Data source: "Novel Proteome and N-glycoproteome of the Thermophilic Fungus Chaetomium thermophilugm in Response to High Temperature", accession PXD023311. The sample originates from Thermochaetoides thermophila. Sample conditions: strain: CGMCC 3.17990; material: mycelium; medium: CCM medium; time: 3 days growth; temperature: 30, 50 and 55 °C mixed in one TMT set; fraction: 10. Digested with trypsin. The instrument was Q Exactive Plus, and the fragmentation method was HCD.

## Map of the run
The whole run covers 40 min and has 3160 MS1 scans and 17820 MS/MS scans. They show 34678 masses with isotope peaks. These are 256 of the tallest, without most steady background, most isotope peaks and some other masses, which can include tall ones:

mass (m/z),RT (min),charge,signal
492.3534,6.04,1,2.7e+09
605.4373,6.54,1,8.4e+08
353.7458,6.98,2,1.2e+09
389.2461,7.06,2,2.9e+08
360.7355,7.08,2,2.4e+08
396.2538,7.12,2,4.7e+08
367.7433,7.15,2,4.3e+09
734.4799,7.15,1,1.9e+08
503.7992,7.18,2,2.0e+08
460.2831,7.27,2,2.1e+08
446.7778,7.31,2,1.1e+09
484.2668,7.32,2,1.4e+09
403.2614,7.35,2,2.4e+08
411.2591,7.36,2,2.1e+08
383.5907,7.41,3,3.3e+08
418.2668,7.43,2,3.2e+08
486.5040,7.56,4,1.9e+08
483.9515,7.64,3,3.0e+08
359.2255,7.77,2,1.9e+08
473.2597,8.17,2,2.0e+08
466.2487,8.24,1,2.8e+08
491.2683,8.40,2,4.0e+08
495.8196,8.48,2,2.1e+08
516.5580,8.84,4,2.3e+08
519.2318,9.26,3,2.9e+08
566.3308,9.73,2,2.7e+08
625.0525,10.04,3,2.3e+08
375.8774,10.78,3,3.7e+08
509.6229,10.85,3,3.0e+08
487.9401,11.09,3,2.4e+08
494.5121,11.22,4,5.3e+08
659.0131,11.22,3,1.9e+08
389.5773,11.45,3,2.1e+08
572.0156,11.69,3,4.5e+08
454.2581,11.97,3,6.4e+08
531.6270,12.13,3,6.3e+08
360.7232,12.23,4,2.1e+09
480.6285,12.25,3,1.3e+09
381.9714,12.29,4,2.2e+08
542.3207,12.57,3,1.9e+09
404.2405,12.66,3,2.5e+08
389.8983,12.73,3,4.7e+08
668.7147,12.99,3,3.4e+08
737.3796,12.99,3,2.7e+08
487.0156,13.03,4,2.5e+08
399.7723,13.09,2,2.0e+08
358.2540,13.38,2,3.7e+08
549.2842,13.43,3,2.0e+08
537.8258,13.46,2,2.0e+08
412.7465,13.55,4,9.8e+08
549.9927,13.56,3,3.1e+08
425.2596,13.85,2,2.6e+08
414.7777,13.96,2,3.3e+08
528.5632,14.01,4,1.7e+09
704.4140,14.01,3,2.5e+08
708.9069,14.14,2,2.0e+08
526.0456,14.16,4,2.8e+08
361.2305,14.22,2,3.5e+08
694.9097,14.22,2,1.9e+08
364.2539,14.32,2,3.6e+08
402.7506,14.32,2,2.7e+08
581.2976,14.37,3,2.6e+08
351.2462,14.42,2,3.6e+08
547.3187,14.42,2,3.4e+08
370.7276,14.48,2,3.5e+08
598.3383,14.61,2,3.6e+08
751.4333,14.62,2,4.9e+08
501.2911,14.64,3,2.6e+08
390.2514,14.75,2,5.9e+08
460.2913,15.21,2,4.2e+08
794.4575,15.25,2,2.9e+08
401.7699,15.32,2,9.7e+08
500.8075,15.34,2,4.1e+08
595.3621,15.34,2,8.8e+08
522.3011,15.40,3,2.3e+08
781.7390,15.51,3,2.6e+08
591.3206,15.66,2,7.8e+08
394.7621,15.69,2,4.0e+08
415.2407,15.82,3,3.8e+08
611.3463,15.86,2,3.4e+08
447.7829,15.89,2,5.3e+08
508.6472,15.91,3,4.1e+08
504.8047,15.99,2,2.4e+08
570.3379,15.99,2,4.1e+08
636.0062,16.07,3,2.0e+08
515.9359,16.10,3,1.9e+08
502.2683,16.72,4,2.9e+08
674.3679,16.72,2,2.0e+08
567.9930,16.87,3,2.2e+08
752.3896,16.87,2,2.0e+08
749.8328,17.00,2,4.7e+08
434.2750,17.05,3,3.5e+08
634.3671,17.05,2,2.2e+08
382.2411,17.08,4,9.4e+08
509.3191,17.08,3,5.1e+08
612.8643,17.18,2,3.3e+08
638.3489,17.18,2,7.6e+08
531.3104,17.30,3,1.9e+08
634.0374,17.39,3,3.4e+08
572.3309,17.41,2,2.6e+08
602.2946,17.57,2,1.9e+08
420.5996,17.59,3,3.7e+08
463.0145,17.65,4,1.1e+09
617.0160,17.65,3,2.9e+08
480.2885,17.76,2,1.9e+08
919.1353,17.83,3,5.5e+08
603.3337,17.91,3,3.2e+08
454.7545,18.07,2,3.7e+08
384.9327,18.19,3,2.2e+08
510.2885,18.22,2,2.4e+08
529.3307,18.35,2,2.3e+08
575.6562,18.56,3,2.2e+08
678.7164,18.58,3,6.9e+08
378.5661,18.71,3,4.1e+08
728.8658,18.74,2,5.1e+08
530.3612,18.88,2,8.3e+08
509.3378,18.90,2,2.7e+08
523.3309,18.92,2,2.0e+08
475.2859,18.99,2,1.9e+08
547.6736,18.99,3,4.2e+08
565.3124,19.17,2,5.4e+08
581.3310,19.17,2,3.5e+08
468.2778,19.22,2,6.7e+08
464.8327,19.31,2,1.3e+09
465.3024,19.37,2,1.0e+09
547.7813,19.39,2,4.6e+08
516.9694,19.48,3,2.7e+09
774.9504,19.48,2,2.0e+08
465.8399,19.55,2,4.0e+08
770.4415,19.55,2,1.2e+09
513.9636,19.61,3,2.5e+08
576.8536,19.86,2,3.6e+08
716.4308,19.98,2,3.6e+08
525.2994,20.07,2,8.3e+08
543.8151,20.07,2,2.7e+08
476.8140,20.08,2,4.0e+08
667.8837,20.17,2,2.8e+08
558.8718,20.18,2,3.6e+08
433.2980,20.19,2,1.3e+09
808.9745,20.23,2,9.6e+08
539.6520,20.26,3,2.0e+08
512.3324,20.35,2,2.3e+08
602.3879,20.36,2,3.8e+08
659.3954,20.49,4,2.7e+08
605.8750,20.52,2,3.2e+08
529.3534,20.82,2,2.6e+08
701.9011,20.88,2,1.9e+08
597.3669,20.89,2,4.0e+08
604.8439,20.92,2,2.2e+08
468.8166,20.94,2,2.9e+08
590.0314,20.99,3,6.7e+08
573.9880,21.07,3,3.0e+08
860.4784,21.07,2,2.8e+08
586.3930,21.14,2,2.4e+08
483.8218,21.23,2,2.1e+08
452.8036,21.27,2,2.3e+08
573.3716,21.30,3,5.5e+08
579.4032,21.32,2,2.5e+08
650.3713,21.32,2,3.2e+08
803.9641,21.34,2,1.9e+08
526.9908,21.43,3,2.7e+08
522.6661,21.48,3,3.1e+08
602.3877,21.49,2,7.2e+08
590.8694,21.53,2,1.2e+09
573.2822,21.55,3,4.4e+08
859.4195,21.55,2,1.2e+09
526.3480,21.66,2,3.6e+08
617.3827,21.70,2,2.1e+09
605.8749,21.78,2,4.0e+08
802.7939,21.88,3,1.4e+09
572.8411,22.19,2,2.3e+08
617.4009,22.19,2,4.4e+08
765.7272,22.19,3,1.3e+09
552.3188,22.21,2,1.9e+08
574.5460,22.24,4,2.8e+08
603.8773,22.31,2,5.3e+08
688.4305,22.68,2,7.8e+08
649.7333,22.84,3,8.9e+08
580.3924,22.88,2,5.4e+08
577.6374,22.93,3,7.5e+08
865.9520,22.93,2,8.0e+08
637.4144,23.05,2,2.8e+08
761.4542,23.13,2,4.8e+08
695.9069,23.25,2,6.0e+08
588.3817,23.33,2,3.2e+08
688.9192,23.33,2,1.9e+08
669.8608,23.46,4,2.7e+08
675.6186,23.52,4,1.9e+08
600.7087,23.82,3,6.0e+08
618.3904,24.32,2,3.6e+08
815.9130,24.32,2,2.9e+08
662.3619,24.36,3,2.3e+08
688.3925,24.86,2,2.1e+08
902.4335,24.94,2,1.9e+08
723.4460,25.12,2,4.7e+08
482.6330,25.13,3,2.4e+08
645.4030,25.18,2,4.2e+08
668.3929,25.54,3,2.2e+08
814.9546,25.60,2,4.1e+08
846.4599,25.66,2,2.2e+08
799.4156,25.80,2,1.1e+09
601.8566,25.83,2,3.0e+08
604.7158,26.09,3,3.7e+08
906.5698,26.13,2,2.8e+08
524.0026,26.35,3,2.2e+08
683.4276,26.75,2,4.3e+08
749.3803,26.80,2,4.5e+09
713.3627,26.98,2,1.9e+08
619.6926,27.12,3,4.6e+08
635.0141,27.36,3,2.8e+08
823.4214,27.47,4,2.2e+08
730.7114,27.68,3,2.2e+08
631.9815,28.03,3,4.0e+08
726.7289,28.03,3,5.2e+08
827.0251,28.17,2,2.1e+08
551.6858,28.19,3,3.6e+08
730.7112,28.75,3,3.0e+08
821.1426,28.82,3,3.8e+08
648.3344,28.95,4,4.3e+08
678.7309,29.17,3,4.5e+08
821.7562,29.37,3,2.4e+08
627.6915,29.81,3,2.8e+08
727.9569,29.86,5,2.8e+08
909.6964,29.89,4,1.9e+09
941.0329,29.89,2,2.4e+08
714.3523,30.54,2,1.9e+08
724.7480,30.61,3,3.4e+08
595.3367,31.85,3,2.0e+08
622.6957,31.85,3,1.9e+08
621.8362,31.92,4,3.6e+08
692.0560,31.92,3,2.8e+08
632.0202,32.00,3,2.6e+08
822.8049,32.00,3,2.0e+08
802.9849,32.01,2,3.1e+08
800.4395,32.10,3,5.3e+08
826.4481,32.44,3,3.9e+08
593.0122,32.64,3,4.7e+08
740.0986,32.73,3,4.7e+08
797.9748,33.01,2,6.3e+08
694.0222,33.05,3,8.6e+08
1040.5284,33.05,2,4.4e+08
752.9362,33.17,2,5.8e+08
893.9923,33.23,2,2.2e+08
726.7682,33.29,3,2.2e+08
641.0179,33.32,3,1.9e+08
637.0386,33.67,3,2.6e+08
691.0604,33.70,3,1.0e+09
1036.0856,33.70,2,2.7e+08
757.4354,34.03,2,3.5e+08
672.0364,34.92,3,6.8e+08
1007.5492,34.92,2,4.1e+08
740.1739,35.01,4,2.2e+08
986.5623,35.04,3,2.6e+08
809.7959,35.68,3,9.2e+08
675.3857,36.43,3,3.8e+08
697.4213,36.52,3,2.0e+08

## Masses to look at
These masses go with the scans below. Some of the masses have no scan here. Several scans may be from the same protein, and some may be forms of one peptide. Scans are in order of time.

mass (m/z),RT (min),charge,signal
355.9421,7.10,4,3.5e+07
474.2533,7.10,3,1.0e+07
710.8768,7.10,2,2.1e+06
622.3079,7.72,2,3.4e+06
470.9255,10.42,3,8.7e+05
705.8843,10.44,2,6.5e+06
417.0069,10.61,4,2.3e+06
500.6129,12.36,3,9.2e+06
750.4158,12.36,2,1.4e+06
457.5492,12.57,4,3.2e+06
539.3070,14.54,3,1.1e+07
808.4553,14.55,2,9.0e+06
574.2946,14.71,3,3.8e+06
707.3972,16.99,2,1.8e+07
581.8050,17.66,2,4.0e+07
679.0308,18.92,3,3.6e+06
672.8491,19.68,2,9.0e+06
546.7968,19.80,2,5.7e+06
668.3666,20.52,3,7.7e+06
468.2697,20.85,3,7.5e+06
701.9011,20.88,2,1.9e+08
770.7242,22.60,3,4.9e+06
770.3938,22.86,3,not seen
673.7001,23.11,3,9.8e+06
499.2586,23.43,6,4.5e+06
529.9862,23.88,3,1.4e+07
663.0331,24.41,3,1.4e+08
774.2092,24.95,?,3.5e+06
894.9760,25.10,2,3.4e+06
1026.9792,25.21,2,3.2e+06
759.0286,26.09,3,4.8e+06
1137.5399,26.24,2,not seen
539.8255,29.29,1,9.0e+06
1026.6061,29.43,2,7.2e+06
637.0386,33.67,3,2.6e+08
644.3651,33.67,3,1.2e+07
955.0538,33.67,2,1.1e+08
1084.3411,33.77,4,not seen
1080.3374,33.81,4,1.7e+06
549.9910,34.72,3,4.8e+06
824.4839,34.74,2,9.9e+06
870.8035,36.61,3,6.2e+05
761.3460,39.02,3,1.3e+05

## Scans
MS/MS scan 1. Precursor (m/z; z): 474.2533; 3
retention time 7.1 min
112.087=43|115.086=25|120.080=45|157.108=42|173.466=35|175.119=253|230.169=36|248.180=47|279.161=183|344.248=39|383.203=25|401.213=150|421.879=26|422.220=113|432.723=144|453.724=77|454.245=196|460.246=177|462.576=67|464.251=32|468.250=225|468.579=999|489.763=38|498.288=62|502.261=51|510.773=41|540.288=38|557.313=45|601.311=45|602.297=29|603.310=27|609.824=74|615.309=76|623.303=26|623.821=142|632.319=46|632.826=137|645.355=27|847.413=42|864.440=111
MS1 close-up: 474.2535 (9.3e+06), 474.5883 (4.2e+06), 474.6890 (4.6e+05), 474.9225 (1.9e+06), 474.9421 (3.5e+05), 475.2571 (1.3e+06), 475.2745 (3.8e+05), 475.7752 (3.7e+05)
Putative IDs:
1) (tmt)-REFSDRPER, probability 99%
Assignments: 175.119 = y1, 401.213 = y3, 557.313 = y4, 279.161 = y4^2, 453.724 = y7^2, 864.440 = b5, 432.723 = b5^2, 510.773 = b6^2, 623.821 = b8^2, 157.108 = y1-H2O, 383.203 = y3-H2O, 540.288 = y4-NH3, 498.288 = b2-NH3, 645.355 = b3-NH3, 847.413 = b5-NH3, 502.261 = b6-NH3^2, 615.309 = b8-NH3^2, 468.250 = precursor-H2O^3, 468.579 = precursor-NH3^3, 112.087 = immonium R-NH3, 120.080 = immonium F, 230.169 = cleaved tag

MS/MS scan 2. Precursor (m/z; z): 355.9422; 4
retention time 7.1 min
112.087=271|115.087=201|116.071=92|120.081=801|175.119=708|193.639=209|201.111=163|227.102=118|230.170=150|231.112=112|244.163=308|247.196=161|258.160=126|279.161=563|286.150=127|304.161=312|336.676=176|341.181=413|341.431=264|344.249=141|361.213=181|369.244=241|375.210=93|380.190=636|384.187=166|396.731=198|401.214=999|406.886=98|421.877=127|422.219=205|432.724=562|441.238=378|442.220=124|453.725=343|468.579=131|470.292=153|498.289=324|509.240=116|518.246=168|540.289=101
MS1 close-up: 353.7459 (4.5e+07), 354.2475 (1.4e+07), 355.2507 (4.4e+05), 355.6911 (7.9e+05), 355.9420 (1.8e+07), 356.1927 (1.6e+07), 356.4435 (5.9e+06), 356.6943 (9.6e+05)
Same neutral mass as scan 1, at another charge and at about the same time. Shared peaks include scan 1's b5^2, y1, y3, y4^2 and y7^2.
Putative IDs:
1) (tmt)-REFSDRPER, probability 99%
Assignments: 175.119 = y1, 304.161 = y2, 401.214 = y3, 201.111 = y3^2, 279.161 = y4^2, 336.676 = y5^2, 380.190 = y6^2, 453.725 = y7^2, 518.246 = y8^2, 193.639 = b1^2, 258.160 = b2^2, 375.210 = b4^2, 432.724 = b5^2, 286.150 = y2-H2O, 384.187 = y3-NH3, 540.289 = y4-NH3, 509.240 = y8-H2O^2, 498.289 = b2-NH3, 227.102 = int(PE), 112.087 = immonium R-NH3, 120.081 = immonium F, 230.170 = cleaved tag

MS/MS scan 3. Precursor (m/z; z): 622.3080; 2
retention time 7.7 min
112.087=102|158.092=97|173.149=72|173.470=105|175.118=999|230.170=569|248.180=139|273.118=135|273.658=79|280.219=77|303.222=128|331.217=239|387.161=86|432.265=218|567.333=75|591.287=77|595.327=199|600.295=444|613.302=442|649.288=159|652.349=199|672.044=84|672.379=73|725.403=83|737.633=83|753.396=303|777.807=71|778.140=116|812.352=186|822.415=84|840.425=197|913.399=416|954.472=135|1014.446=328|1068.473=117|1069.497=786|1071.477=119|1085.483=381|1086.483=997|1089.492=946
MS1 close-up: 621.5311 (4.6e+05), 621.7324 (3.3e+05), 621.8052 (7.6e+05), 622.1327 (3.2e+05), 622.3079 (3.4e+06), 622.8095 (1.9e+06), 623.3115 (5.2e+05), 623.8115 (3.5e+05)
Putative IDs:
1) (tmt)-TTYGTSNDR, probability 99%
Assignments: 175.118 = y1, 649.288 = y6, 812.352 = y7, 913.399 = y8, 331.217 = b1, 432.265 = b2, 595.327 = b3, 652.349 = b4, 753.396 = b5, 840.425 = b6, 954.472 = b7, 1069.497 = b8, 158.092 = y1-NH3, 273.118 = y2-NH3, 387.161 = y3-NH3, 822.415 = b6-H2O, 303.222 = a1, 567.333 = a3, 725.403 = a5, 613.302 = precursor-H2O^2, 112.087 = immonium R-NH3, 230.170 = cleaved tag

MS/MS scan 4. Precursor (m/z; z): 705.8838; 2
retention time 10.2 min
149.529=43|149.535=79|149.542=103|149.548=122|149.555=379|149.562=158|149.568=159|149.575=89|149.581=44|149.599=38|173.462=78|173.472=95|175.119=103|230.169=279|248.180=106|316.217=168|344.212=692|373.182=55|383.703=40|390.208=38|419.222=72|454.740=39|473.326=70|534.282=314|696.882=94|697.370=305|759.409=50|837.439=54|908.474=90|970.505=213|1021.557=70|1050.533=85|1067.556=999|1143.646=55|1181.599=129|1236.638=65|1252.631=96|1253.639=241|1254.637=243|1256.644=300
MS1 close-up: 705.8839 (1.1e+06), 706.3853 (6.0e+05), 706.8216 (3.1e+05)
Putative IDs:
1) (tmt)-NPPNNAALSGAR, probability 99%
Assignments: 175.119 = y1, 390.208 = y4, 759.409 = y8, 970.505 = y10, 1067.556 = y11, 534.282 = y11^2, 344.212 = b1, 837.439 = b6, 908.474 = b7, 1021.557 = b8, 1236.638 = b11, 373.182 = y4-NH3, 1050.533 = y11-NH3, 316.217 = a1, 696.882 = precursor-H2O^2, 697.370 = precursor-NH3^2, 230.169 = cleaved tag

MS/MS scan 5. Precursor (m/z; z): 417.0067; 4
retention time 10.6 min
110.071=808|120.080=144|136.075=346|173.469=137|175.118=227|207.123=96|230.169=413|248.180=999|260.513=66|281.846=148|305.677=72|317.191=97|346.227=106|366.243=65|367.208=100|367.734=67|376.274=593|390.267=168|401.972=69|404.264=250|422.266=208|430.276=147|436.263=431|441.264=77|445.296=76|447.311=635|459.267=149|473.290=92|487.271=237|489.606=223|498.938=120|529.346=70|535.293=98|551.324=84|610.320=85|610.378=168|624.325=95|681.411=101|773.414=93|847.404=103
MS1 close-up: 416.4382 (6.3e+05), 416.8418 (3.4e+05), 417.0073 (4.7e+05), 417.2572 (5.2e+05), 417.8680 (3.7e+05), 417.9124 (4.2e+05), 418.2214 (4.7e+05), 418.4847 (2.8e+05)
Putative IDs:
1) (tmt)-K(tmt)M(ox)HLAYAK(tmt), probability 99%
Assignments: 376.274 = y1, 447.311 = y2, 610.378 = y3, 681.411 = y4, 367.734 = b2^2, 436.263 = b3^2, 110.071 = immonium H, 136.075 = immonium Y, 230.169 = cleaved tag

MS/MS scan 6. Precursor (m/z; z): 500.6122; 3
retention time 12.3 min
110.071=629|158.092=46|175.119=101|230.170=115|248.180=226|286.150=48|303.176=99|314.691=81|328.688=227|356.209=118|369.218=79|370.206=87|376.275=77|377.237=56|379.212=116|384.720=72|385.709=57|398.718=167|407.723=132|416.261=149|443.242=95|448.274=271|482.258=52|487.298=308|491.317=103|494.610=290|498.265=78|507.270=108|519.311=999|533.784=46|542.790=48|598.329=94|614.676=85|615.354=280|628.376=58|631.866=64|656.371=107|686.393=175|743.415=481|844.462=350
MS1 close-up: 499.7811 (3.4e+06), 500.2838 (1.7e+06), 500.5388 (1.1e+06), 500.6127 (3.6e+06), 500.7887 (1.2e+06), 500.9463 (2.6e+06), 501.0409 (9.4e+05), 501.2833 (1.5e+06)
Putative IDs:
1) (tmt)-FAAHTGAQAIAGR, probability 99%
Assignments: 175.119 = y1, 303.176 = y3, 416.261 = y4, 487.298 = y5, 615.354 = y6, 686.393 = y7, 743.415 = y8, 844.462 = y9, 377.237 = b1, 448.274 = b2, 519.311 = b3, 656.371 = b4, 328.688 = b4^2, 379.212 = b5^2, 407.723 = b6^2, 443.242 = b7^2, 507.270 = b8^2, 542.790 = b9^2, 158.092 = y1-NH3, 286.150 = y3-NH3, 598.329 = y6-NH3, 482.258 = y10-H2O^2, 370.206 = b5-H2O^2, 398.718 = b6-H2O^2, 498.265 = b8-H2O^2, 533.784 = b9-H2O^2, 491.317 = a3, 628.376 = a4, 494.610 = precursor-H2O^3, 110.071 = immonium H, 230.170 = cleaved tag

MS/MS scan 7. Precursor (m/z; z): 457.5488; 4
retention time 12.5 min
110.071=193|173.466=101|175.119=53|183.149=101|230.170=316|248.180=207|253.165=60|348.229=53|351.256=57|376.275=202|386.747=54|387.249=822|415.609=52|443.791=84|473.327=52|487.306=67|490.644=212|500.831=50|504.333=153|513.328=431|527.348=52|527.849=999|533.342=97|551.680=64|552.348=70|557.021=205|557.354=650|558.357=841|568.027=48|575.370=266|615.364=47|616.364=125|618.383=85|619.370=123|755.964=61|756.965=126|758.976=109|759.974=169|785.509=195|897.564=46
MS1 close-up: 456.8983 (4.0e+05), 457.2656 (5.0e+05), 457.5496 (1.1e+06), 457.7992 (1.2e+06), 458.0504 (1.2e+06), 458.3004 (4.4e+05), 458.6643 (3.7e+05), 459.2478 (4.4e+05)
Putative IDs:
1) (tmt)-AK(tmt)DIRPIAQK(tmt), probability 99%
Assignments: 376.275 = y1, 504.333 = y2, 575.370 = y3, 785.509 = y5, 527.849 = y7^2, 387.249 = b3^2, 443.791 = b4^2, 348.229 = b5^3, 487.306 = y2-NH3, 513.328 = b5-NH3^2, 230.170 = cleaved tag

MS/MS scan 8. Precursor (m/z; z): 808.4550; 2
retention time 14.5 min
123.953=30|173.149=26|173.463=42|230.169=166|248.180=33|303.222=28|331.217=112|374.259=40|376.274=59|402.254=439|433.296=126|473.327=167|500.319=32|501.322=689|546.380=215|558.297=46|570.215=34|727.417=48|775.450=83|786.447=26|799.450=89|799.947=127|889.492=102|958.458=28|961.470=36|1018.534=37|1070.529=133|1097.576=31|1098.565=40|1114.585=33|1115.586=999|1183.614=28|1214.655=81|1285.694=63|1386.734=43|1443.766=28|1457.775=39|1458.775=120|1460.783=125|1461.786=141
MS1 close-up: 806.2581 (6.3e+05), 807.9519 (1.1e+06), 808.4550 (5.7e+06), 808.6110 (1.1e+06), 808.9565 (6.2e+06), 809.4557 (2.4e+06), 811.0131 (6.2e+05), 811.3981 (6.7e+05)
Putative IDs:
1) (tmt)-TAVPENGGDIGK(tmt), probability 99%
Assignments: 376.274 = y1, 433.296 = y2, 546.380 = y3, 775.450 = y6, 889.492 = y7, 1018.534 = y8, 1115.586 = y9, 558.297 = y9^2, 1214.655 = y10, 1285.694 = y11, 331.217 = b1, 402.254 = b2, 501.322 = b3, 727.417 = b5, 1070.529 = b9, 1183.614 = b10, 1097.576 = y9-H2O, 1098.565 = y9-NH3, 303.222 = a1, 374.259 = a2, 473.327 = a3, 799.450 = precursor-H2O^2, 799.947 = precursor-NH3^2, 570.215 = int(PENGGD), 230.169 = cleaved tag

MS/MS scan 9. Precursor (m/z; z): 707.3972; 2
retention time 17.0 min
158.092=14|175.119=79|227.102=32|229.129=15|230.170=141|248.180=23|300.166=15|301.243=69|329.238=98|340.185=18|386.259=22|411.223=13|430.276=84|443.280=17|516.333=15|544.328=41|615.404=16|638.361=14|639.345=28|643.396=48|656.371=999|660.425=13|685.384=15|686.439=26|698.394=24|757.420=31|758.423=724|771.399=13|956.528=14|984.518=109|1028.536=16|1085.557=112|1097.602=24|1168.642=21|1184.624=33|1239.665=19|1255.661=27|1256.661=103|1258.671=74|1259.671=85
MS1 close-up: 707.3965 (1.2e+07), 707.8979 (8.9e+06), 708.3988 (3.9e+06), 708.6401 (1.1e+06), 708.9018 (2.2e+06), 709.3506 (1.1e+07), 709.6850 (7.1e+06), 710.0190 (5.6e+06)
Putative IDs:
1) (tmt)-VGGTVDPELAAR, probability 99%
Assignments: 175.119 = y1, 430.276 = y4, 656.371 = y6, 771.399 = y7, 1028.536 = y10, 1085.557 = y11, 329.238 = b1, 386.259 = b2, 443.280 = b3, 544.328 = b4, 643.396 = b5, 758.423 = b6, 984.518 = b8, 1097.602 = b9, 1168.642 = b10, 1239.665 = b11, 158.092 = y1-NH3, 229.129 = y2-NH3, 300.166 = y3-NH3, 638.361 = y6-H2O, 639.345 = y6-NH3, 301.243 = a1, 516.333 = a4, 615.404 = a5, 956.528 = a8, 698.394 = precursor-H2O^2, 227.102 = int(PE), 340.185 = int(PEL), 411.223 = int(PELA), 230.170 = cleaved tag

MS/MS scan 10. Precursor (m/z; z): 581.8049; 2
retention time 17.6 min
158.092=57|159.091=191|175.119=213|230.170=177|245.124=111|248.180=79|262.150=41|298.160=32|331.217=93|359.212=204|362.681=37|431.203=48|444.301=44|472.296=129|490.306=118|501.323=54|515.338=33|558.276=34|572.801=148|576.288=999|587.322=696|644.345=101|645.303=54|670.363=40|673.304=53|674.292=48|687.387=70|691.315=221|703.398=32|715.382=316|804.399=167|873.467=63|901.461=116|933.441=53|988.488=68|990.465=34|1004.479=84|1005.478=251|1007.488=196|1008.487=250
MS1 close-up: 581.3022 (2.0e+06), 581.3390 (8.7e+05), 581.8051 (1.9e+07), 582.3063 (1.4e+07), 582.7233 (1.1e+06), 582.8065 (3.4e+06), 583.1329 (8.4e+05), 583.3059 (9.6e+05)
Putative IDs:
1) (tmt)-ELDWSQR, probability 35%
2) (tmt)-ELDWQSR, probability 10%
3) something unlisted, probability 55%
The peaks leave doubt about the order of one residue pair.
Assignments for the first candidate: 175.119 = y1, 576.288 = y4, 691.315 = y5, 804.399 = y6, 359.212 = b1, 472.296 = b2, 587.322 = b3, 988.488 = b6, 158.092 = y1-NH3, 558.276 = y4-H2O, 673.304 = y5-H2O, 674.292 = y5-NH3, 331.217 = a1, 444.301 = a2, 572.801 = precursor-H2O^2, 159.091 = immonium W, 230.170 = cleaved tag

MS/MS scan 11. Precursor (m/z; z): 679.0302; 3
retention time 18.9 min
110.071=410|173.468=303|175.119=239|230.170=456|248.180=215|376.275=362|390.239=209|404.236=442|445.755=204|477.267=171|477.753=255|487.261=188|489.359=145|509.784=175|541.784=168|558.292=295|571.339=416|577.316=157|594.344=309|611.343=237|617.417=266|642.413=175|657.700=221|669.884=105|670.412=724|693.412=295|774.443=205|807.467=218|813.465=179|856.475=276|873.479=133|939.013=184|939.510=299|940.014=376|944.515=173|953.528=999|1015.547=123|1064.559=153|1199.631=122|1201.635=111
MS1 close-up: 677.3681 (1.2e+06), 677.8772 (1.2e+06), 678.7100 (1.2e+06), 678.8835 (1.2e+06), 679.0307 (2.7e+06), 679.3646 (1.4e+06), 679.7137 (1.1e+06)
Putative IDs:
1) (tmt)-NLNVHM(ox)QPYVW(diox)K(tmt), probability 90%
Assignments: 376.275 = y1, 594.344 = y2, 693.412 = y3, 856.475 = y4, 953.528 = y5, 477.267 = y5^2, 571.339 = b3, 670.412 = b4, 807.467 = b5, 404.236 = b5^2, 477.753 = b6^2, 541.784 = b7^2, 577.316 = y2-NH3, 642.413 = a4, 657.700 = precursor-CH4SO^3, 110.071 = immonium H, 230.170 = cleaved tag

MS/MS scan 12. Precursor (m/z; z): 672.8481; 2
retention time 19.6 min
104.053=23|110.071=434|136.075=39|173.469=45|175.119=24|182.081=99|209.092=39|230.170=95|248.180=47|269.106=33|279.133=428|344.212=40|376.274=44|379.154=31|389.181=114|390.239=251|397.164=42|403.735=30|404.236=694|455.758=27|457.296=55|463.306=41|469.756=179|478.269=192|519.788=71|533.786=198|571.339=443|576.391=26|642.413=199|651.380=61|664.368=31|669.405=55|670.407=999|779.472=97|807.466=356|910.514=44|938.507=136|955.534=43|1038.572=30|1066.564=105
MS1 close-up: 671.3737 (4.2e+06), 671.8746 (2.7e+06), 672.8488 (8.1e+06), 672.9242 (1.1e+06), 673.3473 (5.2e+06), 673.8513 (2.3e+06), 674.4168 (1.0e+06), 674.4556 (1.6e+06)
Against scan 11, the neutral mass is about 690.39 Da lighter. Shared peaks include that scan's b3, b4, b5 and b5^2.
Putative IDs:
1) (tmt)-NLNVHMQPY, probability 99%
Assignments: 182.081 = y1, 279.133 = y2, 344.212 = b1, 457.296 = b2, 571.339 = b3, 670.407 = b4, 807.466 = b5, 404.236 = b5^2, 938.507 = b6, 469.756 = b6^2, 1066.564 = b7, 533.786 = b7^2, 389.181 = y3-H2O, 642.413 = a4, 779.472 = a5, 910.514 = a6, 1038.572 = a7, 269.106 = int(HM), 397.164 = int(HMQ), 104.053 = immonium M, 110.071 = immonium H, 136.075 = immonium Y, 230.170 = cleaved tag

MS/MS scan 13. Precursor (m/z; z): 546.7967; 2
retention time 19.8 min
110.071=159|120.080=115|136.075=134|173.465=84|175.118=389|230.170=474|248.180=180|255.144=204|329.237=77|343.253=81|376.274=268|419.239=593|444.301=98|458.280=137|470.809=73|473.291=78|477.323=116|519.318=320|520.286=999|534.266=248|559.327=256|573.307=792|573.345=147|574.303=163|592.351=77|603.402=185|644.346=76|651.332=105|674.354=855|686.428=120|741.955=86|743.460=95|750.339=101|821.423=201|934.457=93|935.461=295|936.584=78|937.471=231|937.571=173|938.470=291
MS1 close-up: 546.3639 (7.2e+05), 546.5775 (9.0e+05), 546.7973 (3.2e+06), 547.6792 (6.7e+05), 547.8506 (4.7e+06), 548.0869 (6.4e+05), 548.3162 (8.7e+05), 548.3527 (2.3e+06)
Putative IDs:
1) (tmt)-ITDDFPR, probability 99%
Assignments: 175.118 = y1, 419.239 = y3, 534.266 = y4, 750.339 = y6, 343.253 = b1, 444.301 = b2, 559.327 = b3, 674.354 = b4, 821.423 = b5, 255.144 = y2-NH3, 120.080 = immonium F, 230.170 = cleaved tag

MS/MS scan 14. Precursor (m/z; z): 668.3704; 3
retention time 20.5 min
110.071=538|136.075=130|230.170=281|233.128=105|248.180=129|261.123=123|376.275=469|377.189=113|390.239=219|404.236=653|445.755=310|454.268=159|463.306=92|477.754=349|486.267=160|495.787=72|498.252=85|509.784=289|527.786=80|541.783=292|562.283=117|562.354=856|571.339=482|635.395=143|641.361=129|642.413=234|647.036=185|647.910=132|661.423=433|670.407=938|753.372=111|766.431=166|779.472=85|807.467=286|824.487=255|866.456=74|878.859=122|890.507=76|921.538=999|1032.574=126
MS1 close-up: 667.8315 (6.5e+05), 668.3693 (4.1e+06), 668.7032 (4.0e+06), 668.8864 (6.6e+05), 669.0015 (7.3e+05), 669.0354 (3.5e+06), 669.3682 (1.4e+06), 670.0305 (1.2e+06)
Compared with scan 11, the neutral mass is about 31.98 Da lighter. The peaks in common include scan 11's b3, b4, b5, b5^2, b6^2, b7^2 and y1. Moved by the same mass: scan 11's y2 to 562.354, y3 to 661.423, y4 to 824.487, y5 to 921.538.
Putative IDs:
1) (tmt)-NLNVHM(ox)QPYVWK(tmt), probability 99%
Assignments: 376.275 = y1, 562.354 = y2, 661.423 = y3, 824.487 = y4, 921.538 = y5, 571.339 = b3, 670.407 = b4, 807.467 = b5, 404.236 = b5^2, 477.754 = b6^2, 541.783 = b7^2, 1032.574 = y6-NH3, 890.507 = b6-CH4SO, 642.413 = a4, 779.472 = a5, 647.036 = precursor-CH4SO^3, 233.128 = int(PY-CO), 261.123 = int(PY), 110.071 = immonium H, 136.075 = immonium Y, 230.170 = cleaved tag

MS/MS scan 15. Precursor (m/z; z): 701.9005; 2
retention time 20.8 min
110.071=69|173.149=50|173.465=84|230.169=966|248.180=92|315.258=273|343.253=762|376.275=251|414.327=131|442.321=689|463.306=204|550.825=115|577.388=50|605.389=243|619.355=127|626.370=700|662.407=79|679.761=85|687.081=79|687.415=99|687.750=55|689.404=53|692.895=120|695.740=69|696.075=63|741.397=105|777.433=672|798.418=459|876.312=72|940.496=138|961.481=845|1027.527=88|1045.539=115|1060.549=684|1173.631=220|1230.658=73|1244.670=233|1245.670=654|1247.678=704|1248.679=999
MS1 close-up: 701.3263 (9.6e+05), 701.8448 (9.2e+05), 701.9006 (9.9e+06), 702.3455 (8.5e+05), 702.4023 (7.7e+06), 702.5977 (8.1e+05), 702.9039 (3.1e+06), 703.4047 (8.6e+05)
Putative IDs:
1) (tmt)-LVYGDYSK(tmt), probability 99%
Assignments: 376.275 = y1, 463.306 = y2, 626.370 = y3, 741.397 = y4, 798.418 = y5, 961.481 = y6, 1060.549 = y7, 343.253 = b1, 442.321 = b2, 605.389 = b3, 662.407 = b4, 777.433 = b5, 940.496 = b6, 1027.527 = b7, 315.258 = a1, 414.327 = a2, 577.388 = a3, 692.895 = precursor-H2O^2, 230.169 = cleaved tag

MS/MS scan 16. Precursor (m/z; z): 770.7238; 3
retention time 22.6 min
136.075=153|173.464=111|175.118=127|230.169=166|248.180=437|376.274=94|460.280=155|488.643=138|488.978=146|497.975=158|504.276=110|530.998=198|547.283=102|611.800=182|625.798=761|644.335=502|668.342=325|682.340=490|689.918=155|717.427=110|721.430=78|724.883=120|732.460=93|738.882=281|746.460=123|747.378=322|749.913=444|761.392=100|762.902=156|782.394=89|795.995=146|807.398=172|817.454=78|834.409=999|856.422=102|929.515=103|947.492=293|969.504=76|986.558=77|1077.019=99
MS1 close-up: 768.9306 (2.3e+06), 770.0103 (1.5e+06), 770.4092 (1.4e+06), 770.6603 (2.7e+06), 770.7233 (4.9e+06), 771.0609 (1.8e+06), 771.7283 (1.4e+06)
Putative IDs:
1) (tmt)-EAEPEALYTSTAGVSN(deam)ATLR, probability 40%
2) (tmt)-EAEPEALYTSTAGVSNATLR at M+1, probability 20%
3) something unlisted, probability 40%
The 1 Da shift has two readings: isotope or deamidation.
Assignments for the first candidate: 175.118 = y1, 460.280 = y4, 856.422 = b6, 969.504 = b7, 644.335 = y6-H2O, 136.075 = immonium Y, 230.169 = cleaved tag

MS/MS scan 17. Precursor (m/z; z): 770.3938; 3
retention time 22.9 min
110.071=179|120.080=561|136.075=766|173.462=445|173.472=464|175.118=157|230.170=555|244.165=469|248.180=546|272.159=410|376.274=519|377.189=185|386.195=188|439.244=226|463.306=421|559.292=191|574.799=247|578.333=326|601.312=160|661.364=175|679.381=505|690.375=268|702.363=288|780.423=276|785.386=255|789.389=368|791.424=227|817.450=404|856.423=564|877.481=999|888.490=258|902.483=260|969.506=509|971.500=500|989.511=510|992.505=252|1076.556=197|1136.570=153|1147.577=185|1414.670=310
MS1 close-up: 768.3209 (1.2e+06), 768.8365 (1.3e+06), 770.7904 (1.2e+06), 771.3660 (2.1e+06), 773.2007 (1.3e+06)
Putative IDs:
1) (tmt)-EAEPEALYTSTAGVSNATLR, probability 90%
Assignments: 175.118 = y1, 661.364 = y6, 817.450 = y8, 888.490 = y9, 1076.556 = y11, 559.292 = b3, 785.386 = b5, 856.423 = b6, 969.506 = b7, 136.075 = immonium Y, 230.170 = cleaved tag

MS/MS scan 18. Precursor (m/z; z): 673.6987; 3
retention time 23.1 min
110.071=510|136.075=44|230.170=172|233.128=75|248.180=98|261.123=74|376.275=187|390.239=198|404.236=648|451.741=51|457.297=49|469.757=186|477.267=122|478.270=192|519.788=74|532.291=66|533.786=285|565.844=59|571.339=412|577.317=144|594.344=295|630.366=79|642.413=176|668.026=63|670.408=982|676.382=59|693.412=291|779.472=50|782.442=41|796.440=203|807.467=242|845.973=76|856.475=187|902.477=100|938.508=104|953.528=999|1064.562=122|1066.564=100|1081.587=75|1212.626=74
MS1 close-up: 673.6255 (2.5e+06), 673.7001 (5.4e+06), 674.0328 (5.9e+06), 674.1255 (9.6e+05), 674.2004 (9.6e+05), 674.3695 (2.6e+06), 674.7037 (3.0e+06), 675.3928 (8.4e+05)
Relative to scan 11, this peptide measures about 15.99 Da lighter. Shared peaks include scan 11's b5, b5^2, y1, y2, y3, y4, y5 and y5^2. Moved by the same mass, divided by the ion's charge: scan 11's b6^2 to 469.757, b7^2 to 533.786.
Putative IDs:
1) (tmt)-NLNVHMQPYVW(diox)K(tmt), probability 90%
Assignments: 376.275 = y1, 594.344 = y2, 693.412 = y3, 856.475 = y4, 953.528 = y5, 477.267 = y5^2, 1081.587 = y6, 1212.626 = y7, 457.297 = b2, 571.339 = b3, 670.408 = b4, 807.467 = b5, 404.236 = b5^2, 938.508 = b6, 469.757 = b6^2, 1066.564 = b7, 533.786 = b7^2, 577.317 = y2-NH3, 676.382 = y3-NH3, 1064.562 = y6-NH3, 642.413 = a4, 779.472 = a5, 668.026 = precursor-NH3^3, 233.128 = int(PY-CO), 261.123 = int(PY), 110.071 = immonium H, 136.075 = immonium Y, 230.170 = cleaved tag

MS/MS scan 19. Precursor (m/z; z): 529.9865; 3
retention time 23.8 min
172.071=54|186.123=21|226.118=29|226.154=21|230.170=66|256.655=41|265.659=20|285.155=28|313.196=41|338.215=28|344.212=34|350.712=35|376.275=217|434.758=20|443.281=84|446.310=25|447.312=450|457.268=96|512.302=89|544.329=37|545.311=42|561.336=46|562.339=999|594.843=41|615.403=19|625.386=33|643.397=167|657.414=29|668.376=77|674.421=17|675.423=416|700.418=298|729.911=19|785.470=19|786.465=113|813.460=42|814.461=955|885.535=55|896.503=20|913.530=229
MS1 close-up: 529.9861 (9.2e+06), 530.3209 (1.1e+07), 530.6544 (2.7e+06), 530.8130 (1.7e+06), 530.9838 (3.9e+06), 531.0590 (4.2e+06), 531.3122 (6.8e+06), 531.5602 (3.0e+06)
Putative IDs:
1) (tmt)-NVSLGNVLN(deam)AK(tmt), probability 99%
Assignments: 376.275 = y1, 447.312 = y2, 562.339 = y3, 675.423 = y4, 338.215 = y4^2, 344.212 = b1, 443.281 = b2, 643.397 = b4, 700.418 = b5, 814.461 = b6, 913.530 = b7, 544.329 = y3-H2O, 545.311 = y3-NH3, 657.414 = y4-H2O, 512.302 = b3-H2O, 625.386 = b4-H2O, 896.503 = b7-NH3, 615.403 = a4, 786.465 = a6, 885.535 = a7, 172.071 = int(GN), 285.155 = int(LGN), 230.170 = cleaved tag

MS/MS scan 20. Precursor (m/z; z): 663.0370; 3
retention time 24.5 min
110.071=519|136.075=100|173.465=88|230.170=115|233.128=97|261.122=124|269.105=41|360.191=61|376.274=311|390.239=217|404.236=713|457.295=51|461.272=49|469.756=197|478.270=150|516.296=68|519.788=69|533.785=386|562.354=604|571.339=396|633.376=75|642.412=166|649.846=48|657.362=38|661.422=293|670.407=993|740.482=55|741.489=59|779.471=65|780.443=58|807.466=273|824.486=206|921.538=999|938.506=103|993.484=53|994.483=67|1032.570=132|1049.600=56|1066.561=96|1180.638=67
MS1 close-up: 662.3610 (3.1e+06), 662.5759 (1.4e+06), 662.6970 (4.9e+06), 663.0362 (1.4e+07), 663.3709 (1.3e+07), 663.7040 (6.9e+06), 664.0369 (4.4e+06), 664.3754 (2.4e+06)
Compared with scan 14, this peptide measures about 16.00 Da lighter. Shared peaks include scan 14's b4, b5, b5^2, y1, y2, y3, y4 and y5. Moved by the same mass, divided by the ion's charge: that scan's b6^2 to 469.756, b7^2 to 533.785.
Putative IDs:
1) (tmt)-NLNVHMQPYVWK(tmt), probability 99%
Assignments: 376.274 = y1, 562.354 = y2, 661.422 = y3, 824.486 = y4, 921.538 = y5, 461.272 = y5^2, 1049.600 = y6, 1180.638 = y7, 457.295 = b2, 571.339 = b3, 670.407 = b4, 807.466 = b5, 404.236 = b5^2, 938.506 = b6, 469.756 = b6^2, 1066.561 = b7, 533.785 = b7^2, 1032.570 = y6-NH3, 642.412 = a4, 779.471 = a5, 657.362 = precursor-NH3^3, 233.128 = int(PY-CO), 261.122 = int(PY), 269.105 = int(HM), 360.191 = int(PYV), 110.071 = immonium H, 136.075 = immonium Y, 230.170 = cleaved tag

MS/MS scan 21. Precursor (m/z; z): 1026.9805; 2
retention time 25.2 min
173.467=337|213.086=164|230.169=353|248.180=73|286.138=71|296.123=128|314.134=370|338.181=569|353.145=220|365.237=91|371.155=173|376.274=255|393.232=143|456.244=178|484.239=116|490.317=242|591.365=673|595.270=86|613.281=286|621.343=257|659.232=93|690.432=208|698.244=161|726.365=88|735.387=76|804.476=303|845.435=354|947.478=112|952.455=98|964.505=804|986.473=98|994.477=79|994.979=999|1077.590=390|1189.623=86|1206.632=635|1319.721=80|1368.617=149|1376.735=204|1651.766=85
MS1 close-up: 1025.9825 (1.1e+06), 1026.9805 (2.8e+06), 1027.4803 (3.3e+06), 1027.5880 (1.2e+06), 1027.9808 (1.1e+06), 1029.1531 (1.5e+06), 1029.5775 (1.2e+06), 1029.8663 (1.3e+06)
Putative IDs:
1) (tmt)-YLDNM(ox)QSEFLNDYR, probability 90%
Assignments: 338.181 = y2, 393.232 = b1, 621.343 = b3, 735.387 = b4, 1368.617 = y11-CH4SO, 365.237 = a1, 994.979 = precursor-CH4SO^2, 230.169 = cleaved tag

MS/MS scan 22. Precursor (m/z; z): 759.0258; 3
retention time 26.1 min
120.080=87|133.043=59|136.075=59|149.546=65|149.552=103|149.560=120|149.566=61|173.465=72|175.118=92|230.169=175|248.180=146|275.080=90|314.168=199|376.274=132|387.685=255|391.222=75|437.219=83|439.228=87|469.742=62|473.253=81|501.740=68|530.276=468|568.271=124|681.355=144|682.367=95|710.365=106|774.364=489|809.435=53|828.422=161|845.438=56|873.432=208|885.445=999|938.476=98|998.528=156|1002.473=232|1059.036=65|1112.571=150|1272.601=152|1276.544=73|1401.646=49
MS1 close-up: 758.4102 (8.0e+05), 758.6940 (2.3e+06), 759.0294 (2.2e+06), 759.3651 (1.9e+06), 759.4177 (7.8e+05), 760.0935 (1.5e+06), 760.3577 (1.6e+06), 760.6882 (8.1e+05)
Putative IDs:
1) (tmt)-DQGPM(ox)VEC(cam)NIGFIETYR at M+1, probability 99%
Assignments: 175.118 = y1, 439.228 = y3, 568.271 = y4, 681.355 = y5, 828.422 = y6, 885.445 = y7, 998.528 = y8, 1112.571 = y9, 1272.601 = y10, 1401.646 = y11, 473.253 = b2, 530.276 = b3, 774.364 = b5, 873.432 = b6, 1002.473 = b7, 1276.544 = b9, 710.365 = b5-CH4SO, 809.435 = b6-CH4SO, 938.476 = b7-CH4SO, 845.438 = a6, 275.080 = int(C(cam)N), 120.080 = immonium F, 133.043 = immonium C(cam), 136.075 = immonium Y, 230.169 = cleaved tag

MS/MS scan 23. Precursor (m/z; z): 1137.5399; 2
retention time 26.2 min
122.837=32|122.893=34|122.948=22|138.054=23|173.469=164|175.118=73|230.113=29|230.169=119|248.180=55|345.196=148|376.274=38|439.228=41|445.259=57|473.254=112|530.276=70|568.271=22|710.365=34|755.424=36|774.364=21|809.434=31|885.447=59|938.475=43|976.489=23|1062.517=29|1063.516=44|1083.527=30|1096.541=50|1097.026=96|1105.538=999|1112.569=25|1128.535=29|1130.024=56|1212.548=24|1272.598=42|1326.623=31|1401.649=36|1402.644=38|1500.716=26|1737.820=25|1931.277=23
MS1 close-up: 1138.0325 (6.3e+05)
Putative IDs:
1) (tmt)-DQGPM(ox)VEC(cam)NIGFIETYR, probability 99%
Assignments: 175.118 = y1, 439.228 = y3, 568.271 = y4, 885.447 = y7, 1112.569 = y9, 1272.598 = y10, 1401.649 = y11, 1500.716 = y12, 345.196 = b1, 473.254 = b2, 530.276 = b3, 774.364 = b5, 1737.820 = y15-CH4SO, 710.365 = b5-CH4SO, 809.434 = b6-CH4SO, 938.475 = b7-CH4SO, 1212.548 = b9-CH4SO, 445.259 = a2, 1105.538 = precursor-CH4SO^2, 1128.535 = precursor-H2O^2, 230.169 = cleaved tag, 1402.644 = y11 13C

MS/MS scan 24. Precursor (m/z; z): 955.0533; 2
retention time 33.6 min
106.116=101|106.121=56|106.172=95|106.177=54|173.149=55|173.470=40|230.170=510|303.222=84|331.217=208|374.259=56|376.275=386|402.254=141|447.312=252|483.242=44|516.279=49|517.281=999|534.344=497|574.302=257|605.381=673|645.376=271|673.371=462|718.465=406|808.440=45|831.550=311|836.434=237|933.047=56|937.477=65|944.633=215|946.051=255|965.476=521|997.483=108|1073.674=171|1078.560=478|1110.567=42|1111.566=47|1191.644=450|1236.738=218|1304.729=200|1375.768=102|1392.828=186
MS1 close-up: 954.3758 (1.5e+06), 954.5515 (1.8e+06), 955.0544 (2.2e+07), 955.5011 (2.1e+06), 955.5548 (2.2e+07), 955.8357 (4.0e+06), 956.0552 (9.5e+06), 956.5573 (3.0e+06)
Putative IDs:
1) (tmt)-TADGVYELLIASAK(tmt), probability 99%
Assignments: 376.275 = y1, 447.312 = y2, 534.344 = y3, 605.381 = y4, 718.465 = y5, 831.550 = y6, 944.633 = y7, 1073.674 = y8, 1236.738 = y9, 1392.828 = y11, 331.217 = b1, 402.254 = b2, 517.281 = b3, 574.302 = b4, 673.371 = b5, 836.434 = b6, 965.476 = b7, 1078.560 = b8, 1191.644 = b9, 1304.729 = b10, 1375.768 = b11, 303.222 = a1, 374.259 = a2, 645.376 = a5, 808.440 = a6, 937.477 = a7, 946.051 = precursor-H2O^2, 230.170 = cleaved tag

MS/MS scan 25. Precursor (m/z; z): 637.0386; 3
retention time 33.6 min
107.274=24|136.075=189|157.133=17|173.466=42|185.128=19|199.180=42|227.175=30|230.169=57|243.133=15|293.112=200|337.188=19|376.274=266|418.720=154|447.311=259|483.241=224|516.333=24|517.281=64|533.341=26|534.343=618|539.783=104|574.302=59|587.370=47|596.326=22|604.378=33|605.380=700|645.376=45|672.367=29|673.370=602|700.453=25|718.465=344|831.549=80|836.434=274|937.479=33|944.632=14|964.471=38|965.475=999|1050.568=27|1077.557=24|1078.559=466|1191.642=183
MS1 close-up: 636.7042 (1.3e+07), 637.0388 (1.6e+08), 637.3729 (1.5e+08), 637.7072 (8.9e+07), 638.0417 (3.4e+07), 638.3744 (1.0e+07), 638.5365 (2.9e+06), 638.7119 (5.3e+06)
Same neutral mass as scan 24, in a different charge state and at about the same time. Recurring here: scan 24's b9, y1, y2, y3, y4, y5, y6 and y7.
Putative IDs:
1) (tmt)-TADGVYELLIASAK(tmt), probability 99%
Assignments: 376.274 = y1, 447.311 = y2, 534.343 = y3, 605.380 = y4, 718.465 = y5, 831.549 = y6, 944.632 = y7, 517.281 = b3, 574.302 = b4, 673.370 = b5, 836.434 = b6, 965.475 = b7, 1078.559 = b8, 1191.642 = b9, 516.333 = y3-H2O, 587.370 = y4-H2O, 700.453 = y5-H2O, 645.376 = a5, 937.479 = a7, 1050.568 = a8, 157.133 = int(IA-CO), 185.128 = int(IA), 199.180 = int(LL-CO), 227.175 = int(LL), 243.133 = int(EL), 293.112 = int(YE), 136.075 = immonium Y, 230.169 = cleaved tag

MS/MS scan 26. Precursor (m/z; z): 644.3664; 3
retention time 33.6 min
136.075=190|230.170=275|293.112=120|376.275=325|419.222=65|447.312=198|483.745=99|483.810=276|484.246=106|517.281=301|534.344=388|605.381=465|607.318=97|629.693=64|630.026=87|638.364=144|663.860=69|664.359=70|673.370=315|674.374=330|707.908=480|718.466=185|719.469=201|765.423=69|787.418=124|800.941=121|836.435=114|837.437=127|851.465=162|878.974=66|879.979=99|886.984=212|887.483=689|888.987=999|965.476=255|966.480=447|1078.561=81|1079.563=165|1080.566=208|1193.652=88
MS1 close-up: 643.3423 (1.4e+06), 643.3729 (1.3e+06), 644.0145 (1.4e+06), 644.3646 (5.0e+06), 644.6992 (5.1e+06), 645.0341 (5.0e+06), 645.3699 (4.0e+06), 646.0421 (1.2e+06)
Putative IDs: unidentified

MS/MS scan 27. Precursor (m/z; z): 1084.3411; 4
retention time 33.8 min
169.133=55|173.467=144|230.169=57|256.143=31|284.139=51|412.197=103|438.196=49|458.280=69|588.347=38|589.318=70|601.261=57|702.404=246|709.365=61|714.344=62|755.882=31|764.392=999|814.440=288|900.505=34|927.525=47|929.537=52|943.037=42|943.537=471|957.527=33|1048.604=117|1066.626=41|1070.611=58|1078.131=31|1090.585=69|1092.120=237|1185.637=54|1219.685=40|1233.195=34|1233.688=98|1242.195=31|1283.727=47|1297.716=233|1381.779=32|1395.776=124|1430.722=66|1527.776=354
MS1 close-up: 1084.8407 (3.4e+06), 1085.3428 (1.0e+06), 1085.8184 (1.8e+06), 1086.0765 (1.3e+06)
Putative IDs:
1) (tmt)-IDMLPTGLDETIK(tmt)PLSPW(ox)QPVPPNEYIPEAQTLR at M+1, probability 50%
2) (tmt)-IDMLPTGLDETIK(tmt)PLSPWQP(ox)VPPNEYIPEAQTLR at M+1, probability 35%
These differ only in where the modification sits.
Assignments for the first candidate: 588.347 = y5, 814.440 = y7, 927.525 = y8, 1090.585 = y9, 1430.722 = y12, 1527.776 = y13, 764.392 = y13^2, 458.280 = b2, 589.318 = b3, 702.404 = b4, 900.505 = b6, 957.527 = b7, 1070.611 = b8, 1185.637 = b9, 943.537 = b13^2, 1048.604 = b15^2, 1092.120 = b16^2, 755.882 = y13-NH3^2, 438.196 = int(PPNE), 601.261 = int(PPNEY), 714.344 = int(PPNEYI), 230.169 = cleaved tag

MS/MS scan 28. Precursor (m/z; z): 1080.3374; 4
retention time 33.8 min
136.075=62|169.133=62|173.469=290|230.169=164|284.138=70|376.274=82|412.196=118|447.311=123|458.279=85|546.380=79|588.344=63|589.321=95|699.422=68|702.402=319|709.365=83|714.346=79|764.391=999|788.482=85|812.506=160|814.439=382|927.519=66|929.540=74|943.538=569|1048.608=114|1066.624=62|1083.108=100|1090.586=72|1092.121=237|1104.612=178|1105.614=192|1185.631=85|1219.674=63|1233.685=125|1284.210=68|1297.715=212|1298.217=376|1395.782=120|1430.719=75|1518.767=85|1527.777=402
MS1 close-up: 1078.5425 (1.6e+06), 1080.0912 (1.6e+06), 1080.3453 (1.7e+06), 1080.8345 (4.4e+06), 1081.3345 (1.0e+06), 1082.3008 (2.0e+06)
Putative IDs:
1) (tmt)-IDMLPTGLDETIK(tmt)PLSPWQPVPPNEYIPEAQTLR at M+1, probability 90%
Assignments: 588.344 = y5, 814.439 = y7, 927.519 = y8, 1090.586 = y9, 1430.719 = y12, 1527.777 = y13, 764.391 = y13^2, 458.279 = b2, 589.321 = b3, 702.402 = b4, 1185.631 = b9, 943.538 = b13^2, 1048.608 = b15^2, 1092.121 = b16^2, 1233.685 = b18^2, 1297.715 = b19^2, 1395.782 = b21^2, 1083.108 = b16-H2O^2, 284.138 = int(PW), 412.196 = int(PWQ), 709.365 = int(PLSPWQ), 714.346 = int(PPNEYI), 136.075 = immonium Y, 230.169 = cleaved tag, 1298.217 = b19^2 13C

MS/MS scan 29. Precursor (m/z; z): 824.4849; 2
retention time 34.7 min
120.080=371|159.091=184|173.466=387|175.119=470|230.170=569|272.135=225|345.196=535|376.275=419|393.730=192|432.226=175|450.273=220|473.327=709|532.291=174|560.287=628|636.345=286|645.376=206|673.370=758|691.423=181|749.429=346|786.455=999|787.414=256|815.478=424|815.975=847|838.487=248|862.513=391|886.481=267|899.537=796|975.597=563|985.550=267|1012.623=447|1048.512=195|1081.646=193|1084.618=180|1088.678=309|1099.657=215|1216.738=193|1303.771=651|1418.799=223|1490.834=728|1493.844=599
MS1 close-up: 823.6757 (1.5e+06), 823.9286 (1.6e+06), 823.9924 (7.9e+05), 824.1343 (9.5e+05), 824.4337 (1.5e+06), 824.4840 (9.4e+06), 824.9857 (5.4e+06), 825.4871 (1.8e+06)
Putative IDs:
1) (tmt)-DSQILLLSFLNR, probability 99%
Assignments: 175.119 = y1, 636.345 = y5, 749.429 = y6, 862.513 = y7, 975.597 = y8, 1088.678 = y9, 1216.738 = y10, 1303.771 = y11, 345.196 = b1, 432.226 = b2, 560.287 = b3, 673.370 = b4, 786.455 = b5, 899.537 = b6, 1012.623 = b7, 1099.657 = b8, 272.135 = y2-NH3, 1081.646 = b8-H2O, 532.291 = a3, 645.376 = a4, 815.478 = precursor-H2O^2, 815.975 = precursor-NH3^2, 120.080 = immonium F, 230.170 = cleaved tag

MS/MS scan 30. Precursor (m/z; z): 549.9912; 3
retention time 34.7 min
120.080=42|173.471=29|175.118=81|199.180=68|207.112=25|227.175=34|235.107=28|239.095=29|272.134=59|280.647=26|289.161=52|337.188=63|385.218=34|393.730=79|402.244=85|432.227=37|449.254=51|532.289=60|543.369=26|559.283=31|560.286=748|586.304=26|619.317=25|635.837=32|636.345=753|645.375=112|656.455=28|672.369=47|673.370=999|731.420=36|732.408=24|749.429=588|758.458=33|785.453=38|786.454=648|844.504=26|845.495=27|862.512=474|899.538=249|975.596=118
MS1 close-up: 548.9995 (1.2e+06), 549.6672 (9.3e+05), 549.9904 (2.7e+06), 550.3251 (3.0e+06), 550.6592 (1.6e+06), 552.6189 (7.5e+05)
Same neutral mass as scan 29, at another charge and at about the same time. Shared peaks include that scan's b4, b5, b6, y1, y5, y6, y7 and y8.
Putative IDs:
1) (tmt)-DSQILLLSFLNR, probability 99%
Assignments: 175.118 = y1, 289.161 = y2, 402.244 = y3, 636.345 = y5, 749.429 = y6, 862.512 = y7, 975.596 = y8, 432.227 = b2, 560.286 = b3, 673.370 = b4, 786.454 = b5, 899.538 = b6, 272.134 = y2-NH3, 385.218 = y3-NH3, 619.317 = y5-NH3, 731.420 = y6-H2O, 732.408 = y6-NH3, 844.504 = y7-H2O, 532.289 = a3, 645.375 = a4, 758.458 = a5, 199.180 = int(IL-CO), 207.112 = int(SF-CO), 227.175 = int(IL), 235.107 = int(SF), 120.080 = immonium F

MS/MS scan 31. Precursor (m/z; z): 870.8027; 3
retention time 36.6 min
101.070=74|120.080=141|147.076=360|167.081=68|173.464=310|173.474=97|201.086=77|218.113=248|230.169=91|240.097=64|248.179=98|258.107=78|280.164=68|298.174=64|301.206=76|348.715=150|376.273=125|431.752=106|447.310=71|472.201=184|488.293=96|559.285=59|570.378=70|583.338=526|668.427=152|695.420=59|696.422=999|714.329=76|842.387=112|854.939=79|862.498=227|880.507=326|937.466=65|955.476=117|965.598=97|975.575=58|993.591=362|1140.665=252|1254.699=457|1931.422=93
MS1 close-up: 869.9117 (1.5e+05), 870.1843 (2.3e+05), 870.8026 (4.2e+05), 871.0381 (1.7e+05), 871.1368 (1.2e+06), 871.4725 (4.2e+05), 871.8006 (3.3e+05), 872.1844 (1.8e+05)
Putative IDs:
1) (tmt)-APANLPSIFNPTSADIEQLLAAQ, probability 90%
Assignments: 147.076 = y1, 218.113 = y2, 301.206 = b1, 583.338 = b4, 696.422 = b5, 880.507 = b7, 993.591 = b8, 1140.665 = b9, 1254.699 = b10, 201.086 = y2-NH3, 862.498 = b7-H2O, 975.575 = b8-H2O, 668.427 = a5, 965.598 = a8, 240.097 = int(EQ-H2O), 258.107 = int(EQ), 280.164 = int(LPS-H2O), 298.174 = int(LPS), 472.201 = int(PTSAD), 559.285 = int(PSIFN), 101.070 = immonium Q, 120.080 = immonium F, 230.169 = cleaved tag

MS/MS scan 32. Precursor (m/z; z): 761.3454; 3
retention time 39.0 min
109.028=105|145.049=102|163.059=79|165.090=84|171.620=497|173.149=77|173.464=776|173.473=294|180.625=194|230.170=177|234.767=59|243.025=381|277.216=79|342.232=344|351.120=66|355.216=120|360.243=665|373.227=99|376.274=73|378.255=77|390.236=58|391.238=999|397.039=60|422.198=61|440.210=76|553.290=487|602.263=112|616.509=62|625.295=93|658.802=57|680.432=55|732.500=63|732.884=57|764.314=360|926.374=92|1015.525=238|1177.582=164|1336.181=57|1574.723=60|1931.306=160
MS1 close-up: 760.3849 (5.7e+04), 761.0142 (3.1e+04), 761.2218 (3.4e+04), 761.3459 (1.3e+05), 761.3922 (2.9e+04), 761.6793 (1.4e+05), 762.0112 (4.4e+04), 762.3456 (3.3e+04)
Putative IDs: unknown

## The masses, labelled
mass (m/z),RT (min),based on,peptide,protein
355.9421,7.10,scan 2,(tmt)-REFSDRPER,Translation initiation factor 4B-like protein (G0S6U9)
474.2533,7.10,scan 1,(tmt)-REFSDRPER,Translation initiation factor 4B-like protein (G0S6U9)
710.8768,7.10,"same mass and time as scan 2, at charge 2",(tmt)-REFSDRPER,Translation initiation factor 4B-like protein (G0S6U9)
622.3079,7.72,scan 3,(tmt)-TTYGTSNDR,Translation initiation factor 4B-like protein (G0S6U9)
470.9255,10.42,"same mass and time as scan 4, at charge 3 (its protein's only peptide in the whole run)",(tmt)-NPPNNAALSGAR,Phosphoglycerate mutase-like protein (G0S6R6) (rests on one peptide)
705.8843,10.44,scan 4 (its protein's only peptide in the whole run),(tmt)-NPPNNAALSGAR,Phosphoglycerate mutase-like protein (G0S6R6) (rests on one peptide)
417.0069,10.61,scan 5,(tmt)-K(tmt)M(ox)HLAYAK(tmt),Dipeptidyl peptidase 3 (G0S0D1)
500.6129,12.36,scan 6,(tmt)-FAAHTGAQAIAGR,RPS0
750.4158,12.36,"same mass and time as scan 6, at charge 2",(tmt)-FAAHTGAQAIAGR,RPS0
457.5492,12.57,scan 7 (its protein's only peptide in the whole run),(tmt)-AK(tmt)DIRPIAQK(tmt),Tudor domain-containing protein (G0SAJ4) (rests on one peptide)
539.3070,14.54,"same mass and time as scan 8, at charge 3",(tmt)-TAVPENGGDIGK(tmt),Dipeptidyl peptidase 3 (G0S0D1)
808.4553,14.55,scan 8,(tmt)-TAVPENGGDIGK(tmt),Dipeptidyl peptidase 3 (G0S0D1)
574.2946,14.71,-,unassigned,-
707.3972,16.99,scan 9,(tmt)-VGGTVDPELAAR,chitin synthase (G0S3N8)
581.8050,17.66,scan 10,(tmt)-ELDWSQR (only a guess),"Translation initiation factor 4B-like protein (G0S6U9), if the peptide is right"
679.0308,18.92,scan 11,(tmt)-NLNVHM(ox)QPYVW(diox)K(tmt),RPS0
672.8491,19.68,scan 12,(tmt)-NLNVHMQPY,RPS0
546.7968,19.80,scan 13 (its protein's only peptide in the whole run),(tmt)-ITDDFPR,Transcription factor BYE1 (G0SEK8) (rests on one peptide)
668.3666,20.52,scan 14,(tmt)-NLNVHM(ox)QPYVWK(tmt),RPS0
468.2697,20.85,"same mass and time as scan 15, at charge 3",(tmt)-LVYGDYSK(tmt),Dipeptidyl peptidase 3 (G0S0D1)
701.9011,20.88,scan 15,(tmt)-LVYGDYSK(tmt),Dipeptidyl peptidase 3 (G0S0D1)
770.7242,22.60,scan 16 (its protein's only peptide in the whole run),(tmt)-EAEPEALYTSTAGVSN(deam)ATLR (only a guess),"Putative rab guanyl-nucleotide exchange factor (G0RXR6), if the peptide is right (rests on one peptide)"
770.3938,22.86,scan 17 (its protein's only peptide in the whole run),(tmt)-EAEPEALYTSTAGVSNATLR,Putative rab guanyl-nucleotide exchange factor (G0RXR6) (rests on one peptide)
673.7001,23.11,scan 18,(tmt)-NLNVHMQPYVW(diox)K(tmt),RPS0
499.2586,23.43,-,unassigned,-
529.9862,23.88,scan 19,(tmt)-NVSLGNVLN(deam)AK(tmt),Dipeptidyl peptidase 3 (G0S0D1)
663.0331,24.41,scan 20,(tmt)-NLNVHMQPYVWK(tmt),RPS0
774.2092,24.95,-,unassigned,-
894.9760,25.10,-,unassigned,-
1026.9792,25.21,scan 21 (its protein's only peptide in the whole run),(tmt)-YLDNM(ox)QSEFLNDYR,Methionine aminopeptidase 2 (G0SEA9) (rests on one peptide)
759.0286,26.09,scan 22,(tmt)-DQGPM(ox)VEC(cam)NIGFIETYR at M+1,Dipeptidyl peptidase 3 (G0S0D1)
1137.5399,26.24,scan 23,(tmt)-DQGPM(ox)VEC(cam)NIGFIETYR,Dipeptidyl peptidase 3 (G0S0D1)
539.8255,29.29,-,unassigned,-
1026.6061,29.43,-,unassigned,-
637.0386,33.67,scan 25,(tmt)-TADGVYELLIASAK(tmt),Dipeptidyl peptidase 3 (G0S0D1)
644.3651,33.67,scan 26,unassigned,-
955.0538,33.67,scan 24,(tmt)-TADGVYELLIASAK(tmt),Dipeptidyl peptidase 3 (G0S0D1)
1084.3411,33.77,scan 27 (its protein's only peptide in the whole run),(tmt)-IDMLPTGLDETIK(tmt)PLSPW(ox)QPVPPNEYIPEAQTLR at M+1 (site uncertain),Amine oxidase (G0S2D0) (rests on one peptide)
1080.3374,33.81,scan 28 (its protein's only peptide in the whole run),(tmt)-IDMLPTGLDETIK(tmt)PLSPWQPVPPNEYIPEAQTLR at M+1,Amine oxidase (G0S2D0) (rests on one peptide)
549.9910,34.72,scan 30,(tmt)-DSQILLLSFLNR,chitin synthase (G0S3N8)
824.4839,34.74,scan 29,(tmt)-DSQILLLSFLNR,chitin synthase (G0S3N8)
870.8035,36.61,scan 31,(tmt)-APANLPSIFNPTSADIEQLLAAQ,RPS0
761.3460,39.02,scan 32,unassigned,-

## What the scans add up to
- Scans 1, 2 and 3: 2 peptides of Translation initiation factor 4B-like protein (CTHT_0026950, G0S6U9, Chaetomium thermophilum). These scans cover residues 48-56 and 254-262 of its 526 residues. Scan 10 may belong here too.
- Scans 5, 8, 15, 19, 22, 23, 24 and 25: 6 peptides of Dipeptidyl peptidase 3 (CTHT_0009590, G0S0D1, Chaetomium thermophilum). These scans cover residues 202-227, 245-252, 275-282, 302-318 and 405-415 of its 717 residues.
- Scans 6, 11, 12, 14, 18, 20 and 31: 4 peptides of Small ribosomal subunit protein uS2 (RPS0, G0RYF9, Chaetomium thermophilum). These scans cover residues 2-24, 31-42 and 92-104 of its 285 residues.
- Scans 9, 29 and 30: 2 peptides of chitin synthase (CTHT_0030060, G0S3N8, Chaetomium thermophilum). These scans cover residues 72-83 and 1195-1206 of its 1789 residues.